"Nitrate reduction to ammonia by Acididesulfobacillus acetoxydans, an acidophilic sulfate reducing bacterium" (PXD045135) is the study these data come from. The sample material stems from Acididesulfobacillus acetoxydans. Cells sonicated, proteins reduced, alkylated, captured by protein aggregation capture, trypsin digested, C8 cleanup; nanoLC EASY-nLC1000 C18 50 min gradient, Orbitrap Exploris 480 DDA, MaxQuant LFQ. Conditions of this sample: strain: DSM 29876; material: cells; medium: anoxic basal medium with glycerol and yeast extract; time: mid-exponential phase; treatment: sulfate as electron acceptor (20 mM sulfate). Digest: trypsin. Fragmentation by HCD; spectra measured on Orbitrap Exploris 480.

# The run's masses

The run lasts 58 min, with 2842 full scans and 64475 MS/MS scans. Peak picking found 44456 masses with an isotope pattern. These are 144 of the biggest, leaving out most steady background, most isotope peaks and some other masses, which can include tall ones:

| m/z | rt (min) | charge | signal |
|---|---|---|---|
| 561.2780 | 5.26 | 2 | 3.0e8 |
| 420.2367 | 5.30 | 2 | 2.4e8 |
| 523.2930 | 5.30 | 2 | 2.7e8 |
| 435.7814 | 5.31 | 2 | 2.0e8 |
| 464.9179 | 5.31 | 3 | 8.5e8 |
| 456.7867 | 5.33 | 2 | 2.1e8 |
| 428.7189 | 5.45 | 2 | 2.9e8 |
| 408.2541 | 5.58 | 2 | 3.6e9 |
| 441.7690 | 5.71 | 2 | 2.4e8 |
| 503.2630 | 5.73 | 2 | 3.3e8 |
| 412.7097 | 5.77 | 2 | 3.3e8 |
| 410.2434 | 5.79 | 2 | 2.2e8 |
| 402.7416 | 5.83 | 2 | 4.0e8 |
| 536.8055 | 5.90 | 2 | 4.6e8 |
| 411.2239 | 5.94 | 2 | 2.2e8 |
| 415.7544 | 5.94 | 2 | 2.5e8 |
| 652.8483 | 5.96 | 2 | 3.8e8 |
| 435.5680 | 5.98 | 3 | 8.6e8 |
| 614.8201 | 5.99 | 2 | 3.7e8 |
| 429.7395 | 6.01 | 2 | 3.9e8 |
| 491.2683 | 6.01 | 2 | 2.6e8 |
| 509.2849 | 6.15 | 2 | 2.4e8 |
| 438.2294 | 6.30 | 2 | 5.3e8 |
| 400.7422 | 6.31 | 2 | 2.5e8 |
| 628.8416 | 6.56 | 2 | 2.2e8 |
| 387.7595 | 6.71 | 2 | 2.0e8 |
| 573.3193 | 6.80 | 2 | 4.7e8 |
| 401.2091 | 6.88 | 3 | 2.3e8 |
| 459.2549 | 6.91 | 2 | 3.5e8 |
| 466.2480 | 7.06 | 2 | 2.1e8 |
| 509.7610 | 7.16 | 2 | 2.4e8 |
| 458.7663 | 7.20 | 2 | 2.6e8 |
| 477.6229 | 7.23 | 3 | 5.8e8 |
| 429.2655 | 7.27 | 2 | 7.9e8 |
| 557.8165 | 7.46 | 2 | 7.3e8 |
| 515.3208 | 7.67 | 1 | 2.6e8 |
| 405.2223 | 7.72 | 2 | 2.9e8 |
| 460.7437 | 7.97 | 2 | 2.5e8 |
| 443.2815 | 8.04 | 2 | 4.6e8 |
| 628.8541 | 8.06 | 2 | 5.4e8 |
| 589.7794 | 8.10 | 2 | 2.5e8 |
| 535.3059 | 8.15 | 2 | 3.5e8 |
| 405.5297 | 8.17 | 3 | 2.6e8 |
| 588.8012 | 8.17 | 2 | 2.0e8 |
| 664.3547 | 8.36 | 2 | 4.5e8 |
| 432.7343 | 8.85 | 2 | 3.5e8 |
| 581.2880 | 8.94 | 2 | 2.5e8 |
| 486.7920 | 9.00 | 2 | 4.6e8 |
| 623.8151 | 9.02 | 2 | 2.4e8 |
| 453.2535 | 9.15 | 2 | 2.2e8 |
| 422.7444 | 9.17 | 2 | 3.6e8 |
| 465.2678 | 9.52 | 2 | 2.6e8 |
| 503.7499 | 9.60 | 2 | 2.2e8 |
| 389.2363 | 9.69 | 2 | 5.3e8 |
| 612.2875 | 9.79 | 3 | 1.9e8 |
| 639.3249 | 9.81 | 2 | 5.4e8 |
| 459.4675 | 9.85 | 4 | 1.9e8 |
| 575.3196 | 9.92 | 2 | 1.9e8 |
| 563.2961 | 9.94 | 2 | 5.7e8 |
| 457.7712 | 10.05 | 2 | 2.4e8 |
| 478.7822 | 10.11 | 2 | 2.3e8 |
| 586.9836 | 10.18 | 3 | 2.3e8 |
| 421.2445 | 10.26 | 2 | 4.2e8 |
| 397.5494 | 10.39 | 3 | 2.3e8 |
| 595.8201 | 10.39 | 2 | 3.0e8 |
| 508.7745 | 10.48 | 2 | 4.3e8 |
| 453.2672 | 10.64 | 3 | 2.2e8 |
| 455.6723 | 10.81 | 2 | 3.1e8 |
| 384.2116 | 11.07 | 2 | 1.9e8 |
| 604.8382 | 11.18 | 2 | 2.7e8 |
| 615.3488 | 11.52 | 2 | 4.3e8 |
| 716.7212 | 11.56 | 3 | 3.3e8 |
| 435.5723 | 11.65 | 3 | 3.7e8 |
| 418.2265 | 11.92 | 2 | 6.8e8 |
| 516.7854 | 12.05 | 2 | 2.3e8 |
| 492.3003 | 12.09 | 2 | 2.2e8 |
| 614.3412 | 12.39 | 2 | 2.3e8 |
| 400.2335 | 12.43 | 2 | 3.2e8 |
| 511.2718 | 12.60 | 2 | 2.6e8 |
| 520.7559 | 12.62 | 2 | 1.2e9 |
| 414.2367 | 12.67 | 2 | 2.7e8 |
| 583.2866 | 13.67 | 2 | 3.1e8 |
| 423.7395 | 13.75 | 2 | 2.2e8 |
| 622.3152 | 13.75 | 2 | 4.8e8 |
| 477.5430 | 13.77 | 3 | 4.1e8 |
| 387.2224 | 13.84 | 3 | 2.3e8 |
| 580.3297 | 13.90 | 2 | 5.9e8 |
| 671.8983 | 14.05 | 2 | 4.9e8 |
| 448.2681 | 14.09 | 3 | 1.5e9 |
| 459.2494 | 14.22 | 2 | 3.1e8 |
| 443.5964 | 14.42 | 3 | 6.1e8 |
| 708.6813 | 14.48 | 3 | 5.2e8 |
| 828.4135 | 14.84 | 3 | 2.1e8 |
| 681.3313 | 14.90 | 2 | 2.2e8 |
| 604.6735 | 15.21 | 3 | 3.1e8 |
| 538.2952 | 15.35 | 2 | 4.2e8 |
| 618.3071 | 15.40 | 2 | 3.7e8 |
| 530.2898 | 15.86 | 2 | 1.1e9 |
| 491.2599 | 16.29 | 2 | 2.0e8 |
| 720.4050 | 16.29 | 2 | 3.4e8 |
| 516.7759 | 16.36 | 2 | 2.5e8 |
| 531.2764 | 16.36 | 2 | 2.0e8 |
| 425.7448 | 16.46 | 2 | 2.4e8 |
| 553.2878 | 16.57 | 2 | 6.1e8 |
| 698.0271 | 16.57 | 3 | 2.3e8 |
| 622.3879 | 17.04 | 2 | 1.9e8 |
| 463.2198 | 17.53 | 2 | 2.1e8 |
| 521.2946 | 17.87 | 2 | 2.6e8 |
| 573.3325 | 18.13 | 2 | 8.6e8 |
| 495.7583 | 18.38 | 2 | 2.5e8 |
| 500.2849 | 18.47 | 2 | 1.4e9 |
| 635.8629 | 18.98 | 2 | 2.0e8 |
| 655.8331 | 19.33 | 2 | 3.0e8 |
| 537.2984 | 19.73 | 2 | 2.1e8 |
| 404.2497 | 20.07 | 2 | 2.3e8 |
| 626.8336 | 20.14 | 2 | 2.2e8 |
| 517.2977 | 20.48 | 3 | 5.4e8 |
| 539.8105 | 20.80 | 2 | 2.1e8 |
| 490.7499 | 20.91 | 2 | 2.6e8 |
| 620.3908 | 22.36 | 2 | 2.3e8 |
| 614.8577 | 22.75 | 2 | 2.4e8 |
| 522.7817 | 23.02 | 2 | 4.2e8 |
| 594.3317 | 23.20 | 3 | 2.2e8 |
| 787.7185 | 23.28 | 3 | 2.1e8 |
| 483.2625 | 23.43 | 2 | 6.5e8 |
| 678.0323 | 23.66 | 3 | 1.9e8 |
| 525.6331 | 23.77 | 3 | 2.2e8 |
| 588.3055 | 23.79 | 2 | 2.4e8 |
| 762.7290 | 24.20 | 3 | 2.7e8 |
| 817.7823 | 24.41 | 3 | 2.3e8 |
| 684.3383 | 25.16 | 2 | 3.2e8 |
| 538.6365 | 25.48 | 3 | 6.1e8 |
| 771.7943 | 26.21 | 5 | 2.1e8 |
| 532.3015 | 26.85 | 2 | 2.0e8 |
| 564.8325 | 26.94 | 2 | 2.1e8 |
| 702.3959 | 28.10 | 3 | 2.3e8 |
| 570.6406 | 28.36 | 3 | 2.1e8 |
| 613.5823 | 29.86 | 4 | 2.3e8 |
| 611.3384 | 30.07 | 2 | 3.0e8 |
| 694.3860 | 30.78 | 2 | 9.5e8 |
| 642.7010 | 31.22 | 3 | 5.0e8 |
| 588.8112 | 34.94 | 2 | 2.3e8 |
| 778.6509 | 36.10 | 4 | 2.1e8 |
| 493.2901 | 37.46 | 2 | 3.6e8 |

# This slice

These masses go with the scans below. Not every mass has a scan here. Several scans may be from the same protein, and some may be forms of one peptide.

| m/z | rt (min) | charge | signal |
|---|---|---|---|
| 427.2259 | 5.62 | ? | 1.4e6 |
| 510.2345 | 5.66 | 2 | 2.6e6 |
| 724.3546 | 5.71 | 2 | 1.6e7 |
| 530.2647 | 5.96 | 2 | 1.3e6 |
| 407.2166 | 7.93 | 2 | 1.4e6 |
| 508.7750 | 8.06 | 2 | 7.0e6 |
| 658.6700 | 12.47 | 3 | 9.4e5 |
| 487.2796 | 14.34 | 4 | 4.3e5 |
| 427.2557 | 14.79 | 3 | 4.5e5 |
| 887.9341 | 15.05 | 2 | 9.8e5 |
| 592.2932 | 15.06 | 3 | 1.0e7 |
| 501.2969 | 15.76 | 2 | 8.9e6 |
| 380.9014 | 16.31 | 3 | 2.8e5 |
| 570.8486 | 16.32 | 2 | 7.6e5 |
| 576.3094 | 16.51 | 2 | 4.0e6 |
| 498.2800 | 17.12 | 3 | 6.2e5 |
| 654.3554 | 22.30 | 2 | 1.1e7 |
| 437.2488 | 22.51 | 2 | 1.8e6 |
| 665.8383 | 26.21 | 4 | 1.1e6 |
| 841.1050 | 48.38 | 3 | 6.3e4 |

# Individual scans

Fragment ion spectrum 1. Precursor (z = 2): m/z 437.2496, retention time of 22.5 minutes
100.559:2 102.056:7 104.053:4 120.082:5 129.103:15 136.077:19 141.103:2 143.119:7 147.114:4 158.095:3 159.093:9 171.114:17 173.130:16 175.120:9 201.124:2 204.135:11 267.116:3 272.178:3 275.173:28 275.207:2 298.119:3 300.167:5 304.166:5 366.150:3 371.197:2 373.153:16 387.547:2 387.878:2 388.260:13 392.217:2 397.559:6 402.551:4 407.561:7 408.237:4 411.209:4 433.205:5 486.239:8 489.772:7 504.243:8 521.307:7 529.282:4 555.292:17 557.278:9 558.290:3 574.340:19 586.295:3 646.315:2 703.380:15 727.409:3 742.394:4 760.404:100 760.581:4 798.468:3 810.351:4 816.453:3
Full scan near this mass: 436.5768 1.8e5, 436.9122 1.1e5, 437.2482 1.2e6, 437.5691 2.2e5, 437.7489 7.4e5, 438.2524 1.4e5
Proposed peptide: IGEWLAGK - very high, 99%
Peak labels: 102.056 imm E; 129.103 y1-H2O+; 143.119 a2+; 147.114 y1+; 159.093 imm W; 171.114 b2+; 204.135 y2+; 275.173 y3+; 373.153 internal GEW; 388.260 y4+; 486.239 b4+; 574.340 y5+; 703.380 y6+; 742.394 y7-H2O+; 760.404 y7+

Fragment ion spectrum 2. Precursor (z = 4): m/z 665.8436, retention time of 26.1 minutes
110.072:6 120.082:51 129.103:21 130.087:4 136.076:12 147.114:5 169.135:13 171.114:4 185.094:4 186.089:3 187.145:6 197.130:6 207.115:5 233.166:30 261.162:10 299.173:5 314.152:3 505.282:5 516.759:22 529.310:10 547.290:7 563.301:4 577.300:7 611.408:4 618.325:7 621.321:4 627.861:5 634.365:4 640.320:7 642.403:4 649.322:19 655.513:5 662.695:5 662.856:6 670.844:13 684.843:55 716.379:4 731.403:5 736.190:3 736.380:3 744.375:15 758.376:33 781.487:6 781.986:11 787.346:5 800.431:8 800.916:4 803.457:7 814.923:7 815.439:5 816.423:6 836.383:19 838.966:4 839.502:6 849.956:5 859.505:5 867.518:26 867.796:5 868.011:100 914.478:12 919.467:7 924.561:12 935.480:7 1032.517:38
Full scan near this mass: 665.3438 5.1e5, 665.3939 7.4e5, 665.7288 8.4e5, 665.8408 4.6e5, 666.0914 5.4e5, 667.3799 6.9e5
Proposed peptide: KGGAMASSHVGGLSGAFIPVSEDAGMVK - high, 90%
Peak labels: 110.072 imm H; 120.082 imm F; 129.103 y1-H2O+; 130.087 y1-NH3+; 147.114 y1+; 186.089 internal GGA; 505.282 y5+; 516.759 y10++; 577.300 b13++; 640.320 b15-H2O++; 649.322 b15++; 684.843 b16++; 758.376 b17++; 814.923 b18++; 836.383 y8+; 1032.517 y10+

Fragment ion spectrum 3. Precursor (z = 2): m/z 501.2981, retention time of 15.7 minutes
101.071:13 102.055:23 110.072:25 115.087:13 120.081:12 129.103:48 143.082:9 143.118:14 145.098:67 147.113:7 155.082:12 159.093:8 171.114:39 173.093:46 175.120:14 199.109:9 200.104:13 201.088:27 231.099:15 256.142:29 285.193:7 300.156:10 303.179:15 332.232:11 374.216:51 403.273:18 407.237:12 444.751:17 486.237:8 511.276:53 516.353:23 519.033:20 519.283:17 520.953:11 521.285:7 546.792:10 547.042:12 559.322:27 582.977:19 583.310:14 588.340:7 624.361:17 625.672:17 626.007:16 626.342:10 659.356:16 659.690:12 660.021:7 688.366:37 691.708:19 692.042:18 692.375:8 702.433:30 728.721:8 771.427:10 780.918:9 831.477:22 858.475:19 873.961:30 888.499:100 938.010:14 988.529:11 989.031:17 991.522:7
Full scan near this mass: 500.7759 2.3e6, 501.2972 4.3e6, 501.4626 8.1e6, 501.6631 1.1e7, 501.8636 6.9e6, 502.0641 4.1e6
Compared with scan 1, the neutral mass is about 128.10 Da heavier. Recurring here: scan 1's b2+, b4+ and y1+. Shifted by that mass: scan 1's y2+ to 332.232 (y3+ here), y4+ to 516.353 (y5+ here), y5+ to 702.433 (y6+ here), y6+ to 831.477 (y7+ here), y7+ to 888.499 (y8+ here).
Proposed peptide: IGEWLAGKK - very high, 99%
Peak labels: 102.055 imm E; 129.103 y1-H2O+; 143.118 a2+; 147.113 y1+; 159.093 imm W; 171.114 b2+; 300.156 b3+; 332.232 y3+; 407.237 y7-H2O++; 444.751 y8++; 486.237 b4+; 516.353 y5+; 702.433 y6+; 831.477 y7+; 888.499 y8+
Another precursor seems to contribute: TAEEPTKGELRDGKGYFLHAGAR/5 at m/z 501.46, with 173.093 b2+; 175.120 y1+; 303.179 y3+; 374.216 y4+; 511.276 y5+; 624.361 y6+; 771.427 y7+; 991.522 y9+

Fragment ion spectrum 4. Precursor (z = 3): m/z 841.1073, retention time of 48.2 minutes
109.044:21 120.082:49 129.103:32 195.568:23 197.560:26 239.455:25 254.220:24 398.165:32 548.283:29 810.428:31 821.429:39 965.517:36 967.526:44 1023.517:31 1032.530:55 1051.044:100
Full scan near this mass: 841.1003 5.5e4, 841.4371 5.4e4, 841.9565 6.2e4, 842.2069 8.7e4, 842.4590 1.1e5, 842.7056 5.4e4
Proposed peptide: none found

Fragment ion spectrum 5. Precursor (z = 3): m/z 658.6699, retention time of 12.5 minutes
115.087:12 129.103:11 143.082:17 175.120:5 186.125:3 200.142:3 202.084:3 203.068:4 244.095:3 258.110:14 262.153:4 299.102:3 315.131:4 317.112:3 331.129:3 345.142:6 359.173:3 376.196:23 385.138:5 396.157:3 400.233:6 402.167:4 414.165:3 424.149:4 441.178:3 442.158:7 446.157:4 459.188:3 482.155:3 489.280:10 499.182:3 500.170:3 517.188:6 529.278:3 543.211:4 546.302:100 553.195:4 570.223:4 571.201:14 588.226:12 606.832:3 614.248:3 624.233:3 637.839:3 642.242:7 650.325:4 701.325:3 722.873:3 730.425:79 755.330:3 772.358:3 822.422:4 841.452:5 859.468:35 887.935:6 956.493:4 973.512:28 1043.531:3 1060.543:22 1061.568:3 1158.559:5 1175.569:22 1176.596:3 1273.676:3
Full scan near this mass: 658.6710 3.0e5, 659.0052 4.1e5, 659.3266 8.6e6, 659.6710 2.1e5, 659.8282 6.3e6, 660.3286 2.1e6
Proposed peptide: AKMAQGNPNEYEKLPGAR - high, 90%
Peak labels: 175.120 y1+; 200.142 b2+; 400.233 y4+; 722.873 y13++; 822.422 y15++; 887.935 y16++; 1176.596 y10+; 1273.676 y11+
Another precursor seems to contribute: AADSNEALGINSR/2 at m/z 659.33, with 143.082 b2+; 258.110 b3+; 262.153 y2+; 345.142 b4+; 376.196 y3+; 459.188 b5+; 489.280 y4+; 546.302 y5+; 730.425 y7+; 772.358 b8+; 859.468 y8+; 973.512 y9+; 1060.543 y10+; 1175.569 y11+

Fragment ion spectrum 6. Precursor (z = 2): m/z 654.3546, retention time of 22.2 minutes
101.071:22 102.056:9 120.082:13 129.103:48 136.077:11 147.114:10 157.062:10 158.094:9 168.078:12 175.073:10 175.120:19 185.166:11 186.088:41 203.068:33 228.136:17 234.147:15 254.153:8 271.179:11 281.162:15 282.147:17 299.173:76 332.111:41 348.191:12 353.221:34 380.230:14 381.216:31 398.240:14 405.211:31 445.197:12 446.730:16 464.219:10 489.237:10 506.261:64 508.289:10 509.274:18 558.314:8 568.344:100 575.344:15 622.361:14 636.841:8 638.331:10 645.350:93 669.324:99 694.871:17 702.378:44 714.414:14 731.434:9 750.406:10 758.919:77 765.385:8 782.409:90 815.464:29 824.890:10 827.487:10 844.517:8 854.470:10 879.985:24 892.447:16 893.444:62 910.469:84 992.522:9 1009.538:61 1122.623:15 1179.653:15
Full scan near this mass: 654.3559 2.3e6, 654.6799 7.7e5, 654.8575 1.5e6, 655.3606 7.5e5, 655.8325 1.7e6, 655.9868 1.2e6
Proposed peptide: QGLVQLYTGNSK - very high, 99%
Peak labels: 101.071 a1+; 129.103 y1-H2O+; 136.077 imm Y; 147.114 y1+; 158.094 a2+; 168.078 b2-H2O+; 186.088 b2+; 228.136 internal VQ; 234.147 y2+; 271.179 a3+; 281.162 b3-H2O+; 282.147 b3-NH3+; 299.173 b3+; 348.191 y3+; 380.230 b4-H2O+; 381.216 b4-NH3+; 398.240 b4+; 405.211 y4+; 446.730 y8-H2O++; 489.237 y5-NH3+; 506.261 y5+; 508.289 b5-H2O+; 509.274 b5-NH3+; 622.361 b6-NH3+; 645.350 parent-H2O++; 669.324 y6+; 765.385 y7-NH3+; 782.409 y7+; 893.444 y8-NH3+; 910.469 y8+; 992.522 y9-NH3+; 1009.538 y9+; 1122.623 y10+; 1179.653 y11+

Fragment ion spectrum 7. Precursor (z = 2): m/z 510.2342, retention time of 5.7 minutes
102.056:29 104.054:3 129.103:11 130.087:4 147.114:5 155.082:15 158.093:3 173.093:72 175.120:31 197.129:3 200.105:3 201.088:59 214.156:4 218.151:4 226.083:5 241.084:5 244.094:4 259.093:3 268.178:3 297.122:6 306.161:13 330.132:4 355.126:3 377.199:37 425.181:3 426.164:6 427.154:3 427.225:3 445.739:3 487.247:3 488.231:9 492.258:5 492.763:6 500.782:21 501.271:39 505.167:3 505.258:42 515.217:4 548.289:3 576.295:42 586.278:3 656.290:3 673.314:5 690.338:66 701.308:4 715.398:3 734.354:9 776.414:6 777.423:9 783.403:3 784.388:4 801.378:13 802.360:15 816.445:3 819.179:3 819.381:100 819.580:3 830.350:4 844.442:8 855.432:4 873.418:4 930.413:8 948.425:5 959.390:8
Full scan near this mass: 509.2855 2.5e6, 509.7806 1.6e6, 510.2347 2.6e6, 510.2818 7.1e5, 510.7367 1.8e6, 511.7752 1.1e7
Proposed peptide: AEENAQAMR - very high, 99%
Peak labels: 102.056 imm E; 104.054 imm M; 158.093 y1-NH3+; 173.093 a2+; 175.120 y1+; 200.105 internal AQ; 201.088 b2+; 226.083 internal EN-H2O; 241.084 internal EE-H2O; 244.094 internal EN; 259.093 internal EE; 306.161 y2+; 330.132 b3+; 377.199 y3+; 426.164 b4-H2O+; 487.247 y4-H2O+; 488.231 y4-NH3+; 505.258 y4+; 515.217 b5+; 576.295 y5+; 673.314 y6-NH3+; 690.338 y6+; 801.378 y7-H2O+; 802.360 y7-NH3+; 819.381 y7+; 930.413 y8-H2O+; 948.425 y8+

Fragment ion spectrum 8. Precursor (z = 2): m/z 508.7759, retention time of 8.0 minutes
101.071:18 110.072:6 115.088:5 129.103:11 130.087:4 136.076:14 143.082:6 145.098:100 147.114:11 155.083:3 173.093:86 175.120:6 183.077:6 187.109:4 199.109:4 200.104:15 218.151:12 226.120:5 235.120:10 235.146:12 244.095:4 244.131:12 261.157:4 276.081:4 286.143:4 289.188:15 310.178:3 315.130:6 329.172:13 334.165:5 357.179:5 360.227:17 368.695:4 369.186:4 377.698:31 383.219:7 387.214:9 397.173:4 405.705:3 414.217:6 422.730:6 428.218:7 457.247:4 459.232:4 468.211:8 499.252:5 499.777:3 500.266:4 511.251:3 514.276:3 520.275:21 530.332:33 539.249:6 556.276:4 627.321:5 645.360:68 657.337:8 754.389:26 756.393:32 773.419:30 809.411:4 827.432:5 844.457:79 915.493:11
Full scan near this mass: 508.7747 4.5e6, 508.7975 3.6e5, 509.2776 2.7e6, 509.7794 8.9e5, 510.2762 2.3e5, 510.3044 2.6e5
Proposed peptide: TAAQDGLAAAK - very high, 99%
Peak labels: 101.071 imm Q; 115.088 internal AA-CO; 129.103 y1-H2O+; 130.087 y1-NH3+; 143.082 internal AA; 145.098 a2+; 147.114 y1+; 155.083 b2-H2O+; 173.093 b2+; 200.104 internal AQ; 218.151 y2+; 226.120 b3-H2O+; 244.095 internal QD; 244.131 b3+; 286.143 internal DGL; 289.188 y3+; 315.130 internal AQD; 357.179 internal DGLA; 360.227 y4+; 387.214 y8++; 414.217 y9-NH3++; 422.730 y9++; 500.266 parent-NH3++; 530.332 y6+; 645.360 y7+; 756.393 y8-NH3+; 773.419 y8+; 827.432 y9-NH3+; 844.457 y9+; 915.493 y10+

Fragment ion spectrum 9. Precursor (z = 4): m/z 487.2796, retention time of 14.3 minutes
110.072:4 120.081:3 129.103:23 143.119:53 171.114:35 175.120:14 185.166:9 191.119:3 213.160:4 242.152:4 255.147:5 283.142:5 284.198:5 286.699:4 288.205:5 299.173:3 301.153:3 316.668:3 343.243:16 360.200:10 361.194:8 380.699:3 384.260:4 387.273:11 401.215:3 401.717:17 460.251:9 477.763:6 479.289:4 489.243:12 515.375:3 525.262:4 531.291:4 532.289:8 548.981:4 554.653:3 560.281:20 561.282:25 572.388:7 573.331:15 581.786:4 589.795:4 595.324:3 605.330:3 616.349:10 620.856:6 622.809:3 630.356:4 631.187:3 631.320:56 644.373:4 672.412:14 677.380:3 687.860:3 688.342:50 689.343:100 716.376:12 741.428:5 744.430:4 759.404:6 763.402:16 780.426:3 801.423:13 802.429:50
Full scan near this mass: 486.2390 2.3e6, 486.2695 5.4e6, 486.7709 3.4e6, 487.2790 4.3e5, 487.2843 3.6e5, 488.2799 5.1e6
Proposed peptide: VGQPERRPEPDLGKVLR - very high, 99%
Peak labels: 129.103 a2+; 175.120 y1+; 283.142 internal GQP; 286.699 y5++; 288.205 y2+; 343.243 y6++; 387.273 y3+; 479.289 y12+++; 515.375 y4+; 554.653 y14+++; 572.388 y5+; 616.349 y16+++; 622.809 b11-NH3++; 631.320 b11++; 687.860 b12++; 716.376 b13++; 780.426 b14++
Another precursor seems to contribute: GILGAAEGQR/2 at m/z 486.27, with 171.114 b2+; 284.198 b3+; 360.200 y3+; 489.243 y4+; 560.281 y5+; 688.342 y7+; 801.423 y8+

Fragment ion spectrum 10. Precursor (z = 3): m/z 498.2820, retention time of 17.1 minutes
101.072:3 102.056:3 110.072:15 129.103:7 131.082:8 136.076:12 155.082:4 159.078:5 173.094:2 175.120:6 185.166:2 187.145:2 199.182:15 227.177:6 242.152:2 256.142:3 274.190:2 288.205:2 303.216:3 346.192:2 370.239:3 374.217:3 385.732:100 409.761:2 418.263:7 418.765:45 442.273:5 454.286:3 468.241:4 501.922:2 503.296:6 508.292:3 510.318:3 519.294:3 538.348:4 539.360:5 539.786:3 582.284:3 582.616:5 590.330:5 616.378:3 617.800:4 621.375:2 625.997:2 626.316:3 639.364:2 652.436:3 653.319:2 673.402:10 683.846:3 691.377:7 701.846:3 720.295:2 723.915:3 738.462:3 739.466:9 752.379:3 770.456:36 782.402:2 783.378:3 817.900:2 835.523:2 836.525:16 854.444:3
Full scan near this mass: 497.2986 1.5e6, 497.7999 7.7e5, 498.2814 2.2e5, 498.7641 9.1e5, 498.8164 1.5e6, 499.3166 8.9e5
Against scan 6, the neutral mass is about 185.13 Da heavier. Moved by the same mass: that scan's y4+ to 590.330 (y6+ here), y5+ to 691.377 (y7+ here), y6+ to 854.444 (y8+ here).
Proposed peptide: QGLVQLYTGNSKGK - low, 60%
Peak labels: 101.072 a1+; 129.103 y1-H2O+; 136.076 imm Y; 346.192 y7++; 508.292 b5-H2O+; 539.786 y10-NH3++; 590.330 y6+; 621.375 b6-H2O+; 691.377 y7+; 854.444 y8+

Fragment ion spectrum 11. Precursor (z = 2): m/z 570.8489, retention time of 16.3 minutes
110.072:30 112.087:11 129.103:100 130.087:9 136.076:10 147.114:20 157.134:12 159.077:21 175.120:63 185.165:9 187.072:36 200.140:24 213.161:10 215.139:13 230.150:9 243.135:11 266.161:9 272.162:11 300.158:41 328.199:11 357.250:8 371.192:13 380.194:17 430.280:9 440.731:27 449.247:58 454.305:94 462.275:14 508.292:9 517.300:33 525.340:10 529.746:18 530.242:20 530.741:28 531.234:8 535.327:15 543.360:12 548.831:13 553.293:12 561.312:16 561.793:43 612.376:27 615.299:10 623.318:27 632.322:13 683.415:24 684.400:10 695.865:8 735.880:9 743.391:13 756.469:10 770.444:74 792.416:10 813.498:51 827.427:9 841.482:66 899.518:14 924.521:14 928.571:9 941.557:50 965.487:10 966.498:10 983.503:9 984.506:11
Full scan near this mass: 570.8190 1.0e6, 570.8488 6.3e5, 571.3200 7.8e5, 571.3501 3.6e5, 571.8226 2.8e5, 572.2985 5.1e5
Proposed peptide: AKQGGGVLAALR - very high, 99%
Peak labels: 112.087 imm R-NH3; 175.120 y1+; 200.140 b2+; 328.199 b3+; 430.280 y4+; 535.327 y11++; 543.360 y5+; 756.469 y8+; 813.498 y9+; 941.557 y10+
Another precursor seems to contribute: DALASASAPPIK/2 at m/z 570.82, with 147.114 y1+; 187.072 b2+; 300.158 b3+; 357.250 y3+; 371.192 b4+; 454.305 y4+; 525.340 y5+; 612.376 y6+; 683.415 y7+; 770.444 y8+; 841.482 y9+

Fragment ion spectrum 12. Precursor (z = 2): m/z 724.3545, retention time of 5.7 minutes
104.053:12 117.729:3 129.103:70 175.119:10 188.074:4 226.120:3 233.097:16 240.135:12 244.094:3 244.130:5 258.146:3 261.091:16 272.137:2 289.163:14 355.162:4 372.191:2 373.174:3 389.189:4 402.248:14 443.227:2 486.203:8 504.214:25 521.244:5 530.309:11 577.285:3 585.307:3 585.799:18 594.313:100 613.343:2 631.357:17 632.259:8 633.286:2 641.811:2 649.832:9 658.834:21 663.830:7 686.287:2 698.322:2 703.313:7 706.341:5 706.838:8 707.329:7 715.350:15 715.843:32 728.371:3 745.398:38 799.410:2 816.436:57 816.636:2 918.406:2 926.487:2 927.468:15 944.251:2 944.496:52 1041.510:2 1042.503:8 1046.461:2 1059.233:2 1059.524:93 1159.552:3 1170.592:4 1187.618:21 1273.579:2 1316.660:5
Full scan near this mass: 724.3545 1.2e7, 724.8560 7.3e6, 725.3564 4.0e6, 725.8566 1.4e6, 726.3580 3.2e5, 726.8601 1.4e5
Proposed peptide: MEKDQANTQLNR - very high, 99%
Peak labels: 104.053 imm M; 175.119 y1+; 233.097 a2+; 240.135 internal EK-H2O; 244.094 internal DQ; 244.130 internal KD; 258.146 internal EK; 261.091 b2+; 272.137 y2-NH3+; 289.163 y2+; 355.162 internal EKD-H2O; 372.191 internal KDQ; 373.174 internal EKD; 389.189 b3+; 402.248 y3+; 443.227 internal KDQA; 486.203 b4-H2O+; 504.214 b4+; 530.309 y4+; 585.307 y10-H2O++; 585.799 y10-NH3++; 594.313 y10++; 613.343 y5-H2O+; 631.357 y5+; 649.832 y11-H2O++; 658.834 y11++; 686.287 b6-NH3+; 703.313 b6+; 715.350 parent-H2O++; 715.843 parent-NH3++; 728.371 y6-NH3+; 745.398 y6+; 799.410 y7-NH3+; 816.436 y7+; 918.406 b8+; 926.487 y8-H2O+; 927.468 y8-NH3+; 944.496 y8+; 1041.510 y9-H2O+; 1042.503 y9-NH3+; 1046.461 b9+; 1059.524 y9+; 1159.552 b10+; 1170.592 y10-NH3+; 1187.618 y10+; 1273.579 b11+; 1316.660 y11+

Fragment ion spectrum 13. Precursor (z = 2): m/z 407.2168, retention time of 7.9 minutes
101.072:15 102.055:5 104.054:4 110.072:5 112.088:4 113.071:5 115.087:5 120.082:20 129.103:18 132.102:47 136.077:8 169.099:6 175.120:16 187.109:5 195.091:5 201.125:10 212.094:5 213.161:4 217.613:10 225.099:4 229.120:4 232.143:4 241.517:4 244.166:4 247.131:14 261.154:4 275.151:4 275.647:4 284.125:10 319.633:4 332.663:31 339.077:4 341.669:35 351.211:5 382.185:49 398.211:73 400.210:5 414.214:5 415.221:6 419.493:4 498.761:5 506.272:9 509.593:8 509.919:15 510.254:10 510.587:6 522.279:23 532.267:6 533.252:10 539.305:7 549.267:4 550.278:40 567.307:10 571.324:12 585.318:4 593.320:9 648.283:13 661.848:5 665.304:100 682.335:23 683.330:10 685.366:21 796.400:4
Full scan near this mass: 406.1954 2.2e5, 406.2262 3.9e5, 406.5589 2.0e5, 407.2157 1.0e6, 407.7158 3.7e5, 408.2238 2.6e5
Proposed peptide: QNRPADL - very high, 98%
Peak labels: 101.072 a1+; 112.088 imm R-NH3; 132.102 y1+; 169.099 internal PA; 225.099 b2-H2O+; 229.120 y2-H2O+; 247.131 y2+; 275.151 b5-H2O++; 284.125 internal PAD; 332.663 b6-H2O++; 341.669 b6++; 382.185 b3-NH3+; 398.211 parent-H2O++; 415.221 y4+; 539.305 a5+; 550.278 b5-NH3+; 567.307 b5+; 571.324 y5+; 665.304 b6-NH3+; 682.335 b6+; 685.366 y6+

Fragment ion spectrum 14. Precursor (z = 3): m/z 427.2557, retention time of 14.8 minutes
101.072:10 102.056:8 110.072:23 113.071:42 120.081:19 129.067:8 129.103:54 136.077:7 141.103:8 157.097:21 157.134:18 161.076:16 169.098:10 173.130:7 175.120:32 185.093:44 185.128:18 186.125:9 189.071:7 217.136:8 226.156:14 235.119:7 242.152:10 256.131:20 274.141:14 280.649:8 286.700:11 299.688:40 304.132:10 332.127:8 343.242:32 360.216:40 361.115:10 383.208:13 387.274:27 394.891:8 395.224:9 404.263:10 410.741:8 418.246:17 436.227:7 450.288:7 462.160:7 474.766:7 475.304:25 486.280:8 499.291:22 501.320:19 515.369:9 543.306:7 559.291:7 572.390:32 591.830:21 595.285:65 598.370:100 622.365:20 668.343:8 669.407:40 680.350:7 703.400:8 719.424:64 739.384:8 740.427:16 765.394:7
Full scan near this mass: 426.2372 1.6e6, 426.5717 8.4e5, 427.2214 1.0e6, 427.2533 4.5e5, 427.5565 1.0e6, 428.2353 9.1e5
Against scan 9, this peptide measures about 666.34 Da lighter. The peaks in common include scan 9's y1+, y3+, y4+, y5+, y5++ and y6++.
Proposed peptide: RPEPDLGKVLR - very high, 99%
Peak labels: 102.056 imm E; 175.120 y1+; 286.700 y5++; 343.242 y6++; 383.208 b3+; 387.274 y3+; 515.369 y4+; 572.390 y5+; 595.285 b5+; 765.394 b7+

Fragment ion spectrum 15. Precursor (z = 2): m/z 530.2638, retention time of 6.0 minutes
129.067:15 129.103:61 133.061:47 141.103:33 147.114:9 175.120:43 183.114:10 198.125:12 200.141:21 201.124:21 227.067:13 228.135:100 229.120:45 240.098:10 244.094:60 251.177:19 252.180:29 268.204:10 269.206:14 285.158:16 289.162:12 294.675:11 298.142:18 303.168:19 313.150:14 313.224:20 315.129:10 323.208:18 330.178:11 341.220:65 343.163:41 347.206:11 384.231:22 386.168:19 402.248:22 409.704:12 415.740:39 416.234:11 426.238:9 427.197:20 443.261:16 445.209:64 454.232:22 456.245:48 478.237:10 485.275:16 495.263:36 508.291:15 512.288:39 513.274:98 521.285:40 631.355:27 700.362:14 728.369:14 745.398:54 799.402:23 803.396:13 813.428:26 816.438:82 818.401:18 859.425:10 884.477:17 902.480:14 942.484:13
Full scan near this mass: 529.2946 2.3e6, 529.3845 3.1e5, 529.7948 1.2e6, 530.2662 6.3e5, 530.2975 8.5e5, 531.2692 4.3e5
Compared with scan 12, this peptide measures about 388.18 Da lighter. Shared peaks include scan 12's y1+, y2+, y3+, y5+, y6+ and y7+. Shifted by that mass: that scan's b6+ to 315.129 (b3+ here).
Proposed peptide: DQANTQLNR - very high, 99%
Peak labels: 175.120 y1+; 227.067 b2-NH3+; 244.094 b2+; 289.162 y2+; 315.129 b3+; 402.248 y3+; 631.355 y5+; 728.369 y6-NH3+; 745.398 y6+; 799.402 y7-NH3+; 816.438 y7+

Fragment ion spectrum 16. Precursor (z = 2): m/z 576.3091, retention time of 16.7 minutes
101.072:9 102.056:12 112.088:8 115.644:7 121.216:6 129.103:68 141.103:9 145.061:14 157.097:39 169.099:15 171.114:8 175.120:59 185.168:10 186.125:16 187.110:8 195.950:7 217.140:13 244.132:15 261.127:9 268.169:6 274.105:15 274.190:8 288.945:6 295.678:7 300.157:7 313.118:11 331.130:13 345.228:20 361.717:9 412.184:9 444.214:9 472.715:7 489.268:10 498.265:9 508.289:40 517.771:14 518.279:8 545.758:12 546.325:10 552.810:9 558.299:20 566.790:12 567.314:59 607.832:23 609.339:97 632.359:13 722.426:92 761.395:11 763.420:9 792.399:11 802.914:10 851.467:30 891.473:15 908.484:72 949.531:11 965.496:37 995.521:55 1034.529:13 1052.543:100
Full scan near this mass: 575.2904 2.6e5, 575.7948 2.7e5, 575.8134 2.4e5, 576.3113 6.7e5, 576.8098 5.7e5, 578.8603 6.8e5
Proposed peptide: VGSGEITYAVR - very high, 99%
Peak labels: 102.056 imm E; 112.088 imm R-NH3; 129.103 a2+; 145.061 internal GS; 157.097 b2+; 171.114 internal AV; 175.120 y1+; 244.132 b3+; 274.105 internal SGE; 274.190 y2+; 300.157 internal GEI; 345.228 y3+; 361.717 y6++; 412.184 b5-H2O+; 489.268 y9-H2O++; 498.265 y9++; 508.289 y4+; 517.771 y10-H2O++; 567.314 parent-H2O++; 609.339 y5+; 722.426 y6+; 851.467 y7+; 891.473 y8-NH3+; 908.484 y8+; 995.521 y9+; 1034.529 y10-H2O+; 1052.543 y10+

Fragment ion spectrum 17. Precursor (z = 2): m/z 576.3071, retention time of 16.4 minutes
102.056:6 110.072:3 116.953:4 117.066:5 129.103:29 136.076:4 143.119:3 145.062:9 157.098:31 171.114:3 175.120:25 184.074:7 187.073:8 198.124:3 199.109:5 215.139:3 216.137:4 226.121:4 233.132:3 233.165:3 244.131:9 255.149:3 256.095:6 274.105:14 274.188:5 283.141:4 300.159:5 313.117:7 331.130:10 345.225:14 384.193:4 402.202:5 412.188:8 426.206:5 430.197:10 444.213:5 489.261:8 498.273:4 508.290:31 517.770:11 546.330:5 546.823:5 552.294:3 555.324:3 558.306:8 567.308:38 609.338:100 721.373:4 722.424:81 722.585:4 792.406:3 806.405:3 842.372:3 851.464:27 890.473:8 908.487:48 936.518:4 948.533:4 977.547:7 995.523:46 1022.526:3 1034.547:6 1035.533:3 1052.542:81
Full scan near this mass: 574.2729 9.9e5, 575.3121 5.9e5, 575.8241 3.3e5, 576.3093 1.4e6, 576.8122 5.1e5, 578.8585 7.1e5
The same precursor as scan 16 and at about the same time. Shared peaks include that scan's y3+, y4+, y5+, y6+, y7+, y8+, y9+ and y10+.
Proposed peptide: VGSGEITYAVR - very high, 99%
Peak labels: 102.056 imm E; 117.066 internal GS-CO; 129.103 a2+; 136.076 imm Y; 143.119 internal AV-CO; 145.062 internal GS; 157.098 b2+; 171.114 internal AV; 175.120 y1+; 187.073 internal GE; 215.139 internal IT; 216.137 a3+; 226.121 b3-H2O+; 244.131 b3+; 256.095 internal SGE-H2O; 274.105 internal SGE; 274.188 y2+; 283.141 b4-H2O+; 300.159 internal GEI; 345.225 y3+; 402.202 a5+; 412.188 b5-H2O+; 430.197 b5+; 489.261 y9-H2O++; 508.290 y4+; 517.770 y10-H2O++; 567.308 parent-H2O++; 609.338 y5+; 722.424 y6+; 851.464 y7+; 890.473 y8-H2O+; 908.487 y8+; 995.523 y9+; 1052.542 y10+

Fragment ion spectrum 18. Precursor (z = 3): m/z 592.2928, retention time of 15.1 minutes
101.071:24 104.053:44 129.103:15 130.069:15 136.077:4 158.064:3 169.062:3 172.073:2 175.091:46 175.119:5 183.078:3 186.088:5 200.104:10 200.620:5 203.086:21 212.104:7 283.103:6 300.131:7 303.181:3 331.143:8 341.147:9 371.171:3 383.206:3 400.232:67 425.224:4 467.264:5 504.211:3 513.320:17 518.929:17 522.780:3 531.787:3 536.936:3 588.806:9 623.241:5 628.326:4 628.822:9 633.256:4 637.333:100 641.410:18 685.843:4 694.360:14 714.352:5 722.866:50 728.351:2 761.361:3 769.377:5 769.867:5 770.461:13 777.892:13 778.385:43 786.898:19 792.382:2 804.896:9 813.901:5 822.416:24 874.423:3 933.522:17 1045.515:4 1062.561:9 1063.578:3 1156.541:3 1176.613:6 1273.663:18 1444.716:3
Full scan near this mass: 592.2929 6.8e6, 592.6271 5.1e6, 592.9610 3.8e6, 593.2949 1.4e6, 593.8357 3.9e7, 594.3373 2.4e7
Relative to scan 5, the neutral mass is about 199.13 Da lighter. Recurring here: scan 5's y1+, y4+, y10+, y11+, y13++ and y15++.
Proposed peptide: MAQGNPNEYEKLPGAR - very high, 99%
Peak labels: 101.071 imm Q; 104.053 imm M; 136.077 imm Y; 172.073 internal GN; 175.091 a2+; 175.119 y1+; 186.088 internal QG; 200.104 internal AQ; 200.620 y4++; 203.086 b2+; 212.104 internal NP; 300.131 internal QGN; 303.181 y3+; 331.143 b3+; 341.147 internal PNE; 371.171 internal AQGN; 383.206 y4-NH3+; 400.232 y4+; 467.264 y8++; 504.211 internal PNEY; 513.320 y5+; 522.780 y9-H2O++; 531.787 y9++; 588.806 y10++; 628.326 y11-H2O++; 628.822 y11-NH3++; 633.256 internal PNEYE; 637.333 y11++; 641.410 y6+; 685.843 y12-NH3++; 694.360 y12++; 714.352 y13-NH3++; 722.866 y13++; 770.461 y7+; 777.892 y14-H2O++; 778.385 y14-NH3++; 786.898 y14++; 813.901 y15-NH3++; 822.416 y15++; 933.522 y8+; 1062.561 y9+; 1176.613 y10+; 1273.663 y11+; 1444.716 y13+

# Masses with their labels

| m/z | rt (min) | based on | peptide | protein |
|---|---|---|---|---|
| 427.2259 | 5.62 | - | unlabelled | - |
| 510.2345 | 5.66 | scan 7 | AEENAQAMR | DAK2 domain fusion protein YloV (A0A8S0Y449) |
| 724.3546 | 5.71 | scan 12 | MEKDQANTQLNR | hisI |
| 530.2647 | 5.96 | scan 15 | DQANTQLNR | hisI |
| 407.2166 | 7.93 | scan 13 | QNRPADL | Signal transduction histidine kinase, sporulation regulator SpoOB (A0A8S0WV81) |
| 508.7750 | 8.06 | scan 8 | TAAQDGLAAAK | UPF0210 protein DEACI_1811 (A0A8S0W2Z5) |
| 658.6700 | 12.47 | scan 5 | AKMAQGNPNEYEKLPGAR | dapB |
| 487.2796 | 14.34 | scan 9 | VGQPERRPEPDLGKVLR | hisI |
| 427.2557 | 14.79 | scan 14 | RPEPDLGKVLR | hisI |
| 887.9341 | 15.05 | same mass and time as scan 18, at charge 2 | MAQGNPNEYEKLPGAR | dapB |
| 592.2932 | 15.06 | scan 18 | MAQGNPNEYEKLPGAR | dapB |
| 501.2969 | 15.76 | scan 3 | IGEWLAGKK | Signal transduction histidine kinase, sporulation regulator SpoOB (A0A8S0WV81) |
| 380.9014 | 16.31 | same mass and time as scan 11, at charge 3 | AKQGGGVLAALR | DAK2 domain fusion protein YloV (A0A8S0Y449) |
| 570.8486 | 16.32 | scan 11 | AKQGGGVLAALR | DAK2 domain fusion protein YloV (A0A8S0Y449) |
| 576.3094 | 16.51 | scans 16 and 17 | VGSGEITYAVR | DAK2 domain fusion protein YloV (A0A8S0Y449) |
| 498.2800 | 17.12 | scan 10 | QGLVQLYTGNSKGK (uncertain) | Cob(I)alamin adenosyltransferase (A0A8S0WFP7), if the peptide is right |
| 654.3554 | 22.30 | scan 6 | QGLVQLYTGNSK | Cob(I)alamin adenosyltransferase (A0A8S0WFP7) |
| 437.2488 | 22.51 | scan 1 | IGEWLAGK | Signal transduction histidine kinase, sporulation regulator SpoOB (A0A8S0WV81) |
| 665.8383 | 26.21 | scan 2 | KGGAMASSHVGGLSGAFIPVSEDAGMVK | UPF0210 protein DEACI_1811 (A0A8S0W2Z5) |
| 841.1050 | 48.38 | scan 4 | unlabelled | - |

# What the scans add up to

- Scans 1, 3 and 13: 3 peptides of Signal transduction histidine kinase, sporulation regulator SpoOB (DEACI_0043, A0A8S0WV81). These scans cover residues 172-180 and 183-189 of its 189 residues.
- Scans 2 and 8: 2 peptides of UPF0210 protein DEACI_1811 (DEACI_1811, A0A8S0W2Z5). These scans cover residues 179-189 and 319-346 of its 455 residues.
- Scans 5 and 18: 2 peptides of 4-hydroxy-tetrahydrodipicolinate reductase (dapB, A0A8S0Y3X2). These scans cover residues 180-197 of its 267 residues.
- Scans 7, 11, 16 and 17: 3 peptides of DAK2 domain fusion protein YloV (DEACI_0846, A0A8S0Y449). These scans cover residues 155-166, 489-497 and 503-513 of its 607 residues.
- Scans 9, 12, 14 and 15: 4 peptides of Histidine biosynthesis bifunctional protein HisIE (hisI, A0A8S0WQ58). These scans cover residues 1-12 and 125-141 of its 228 residues.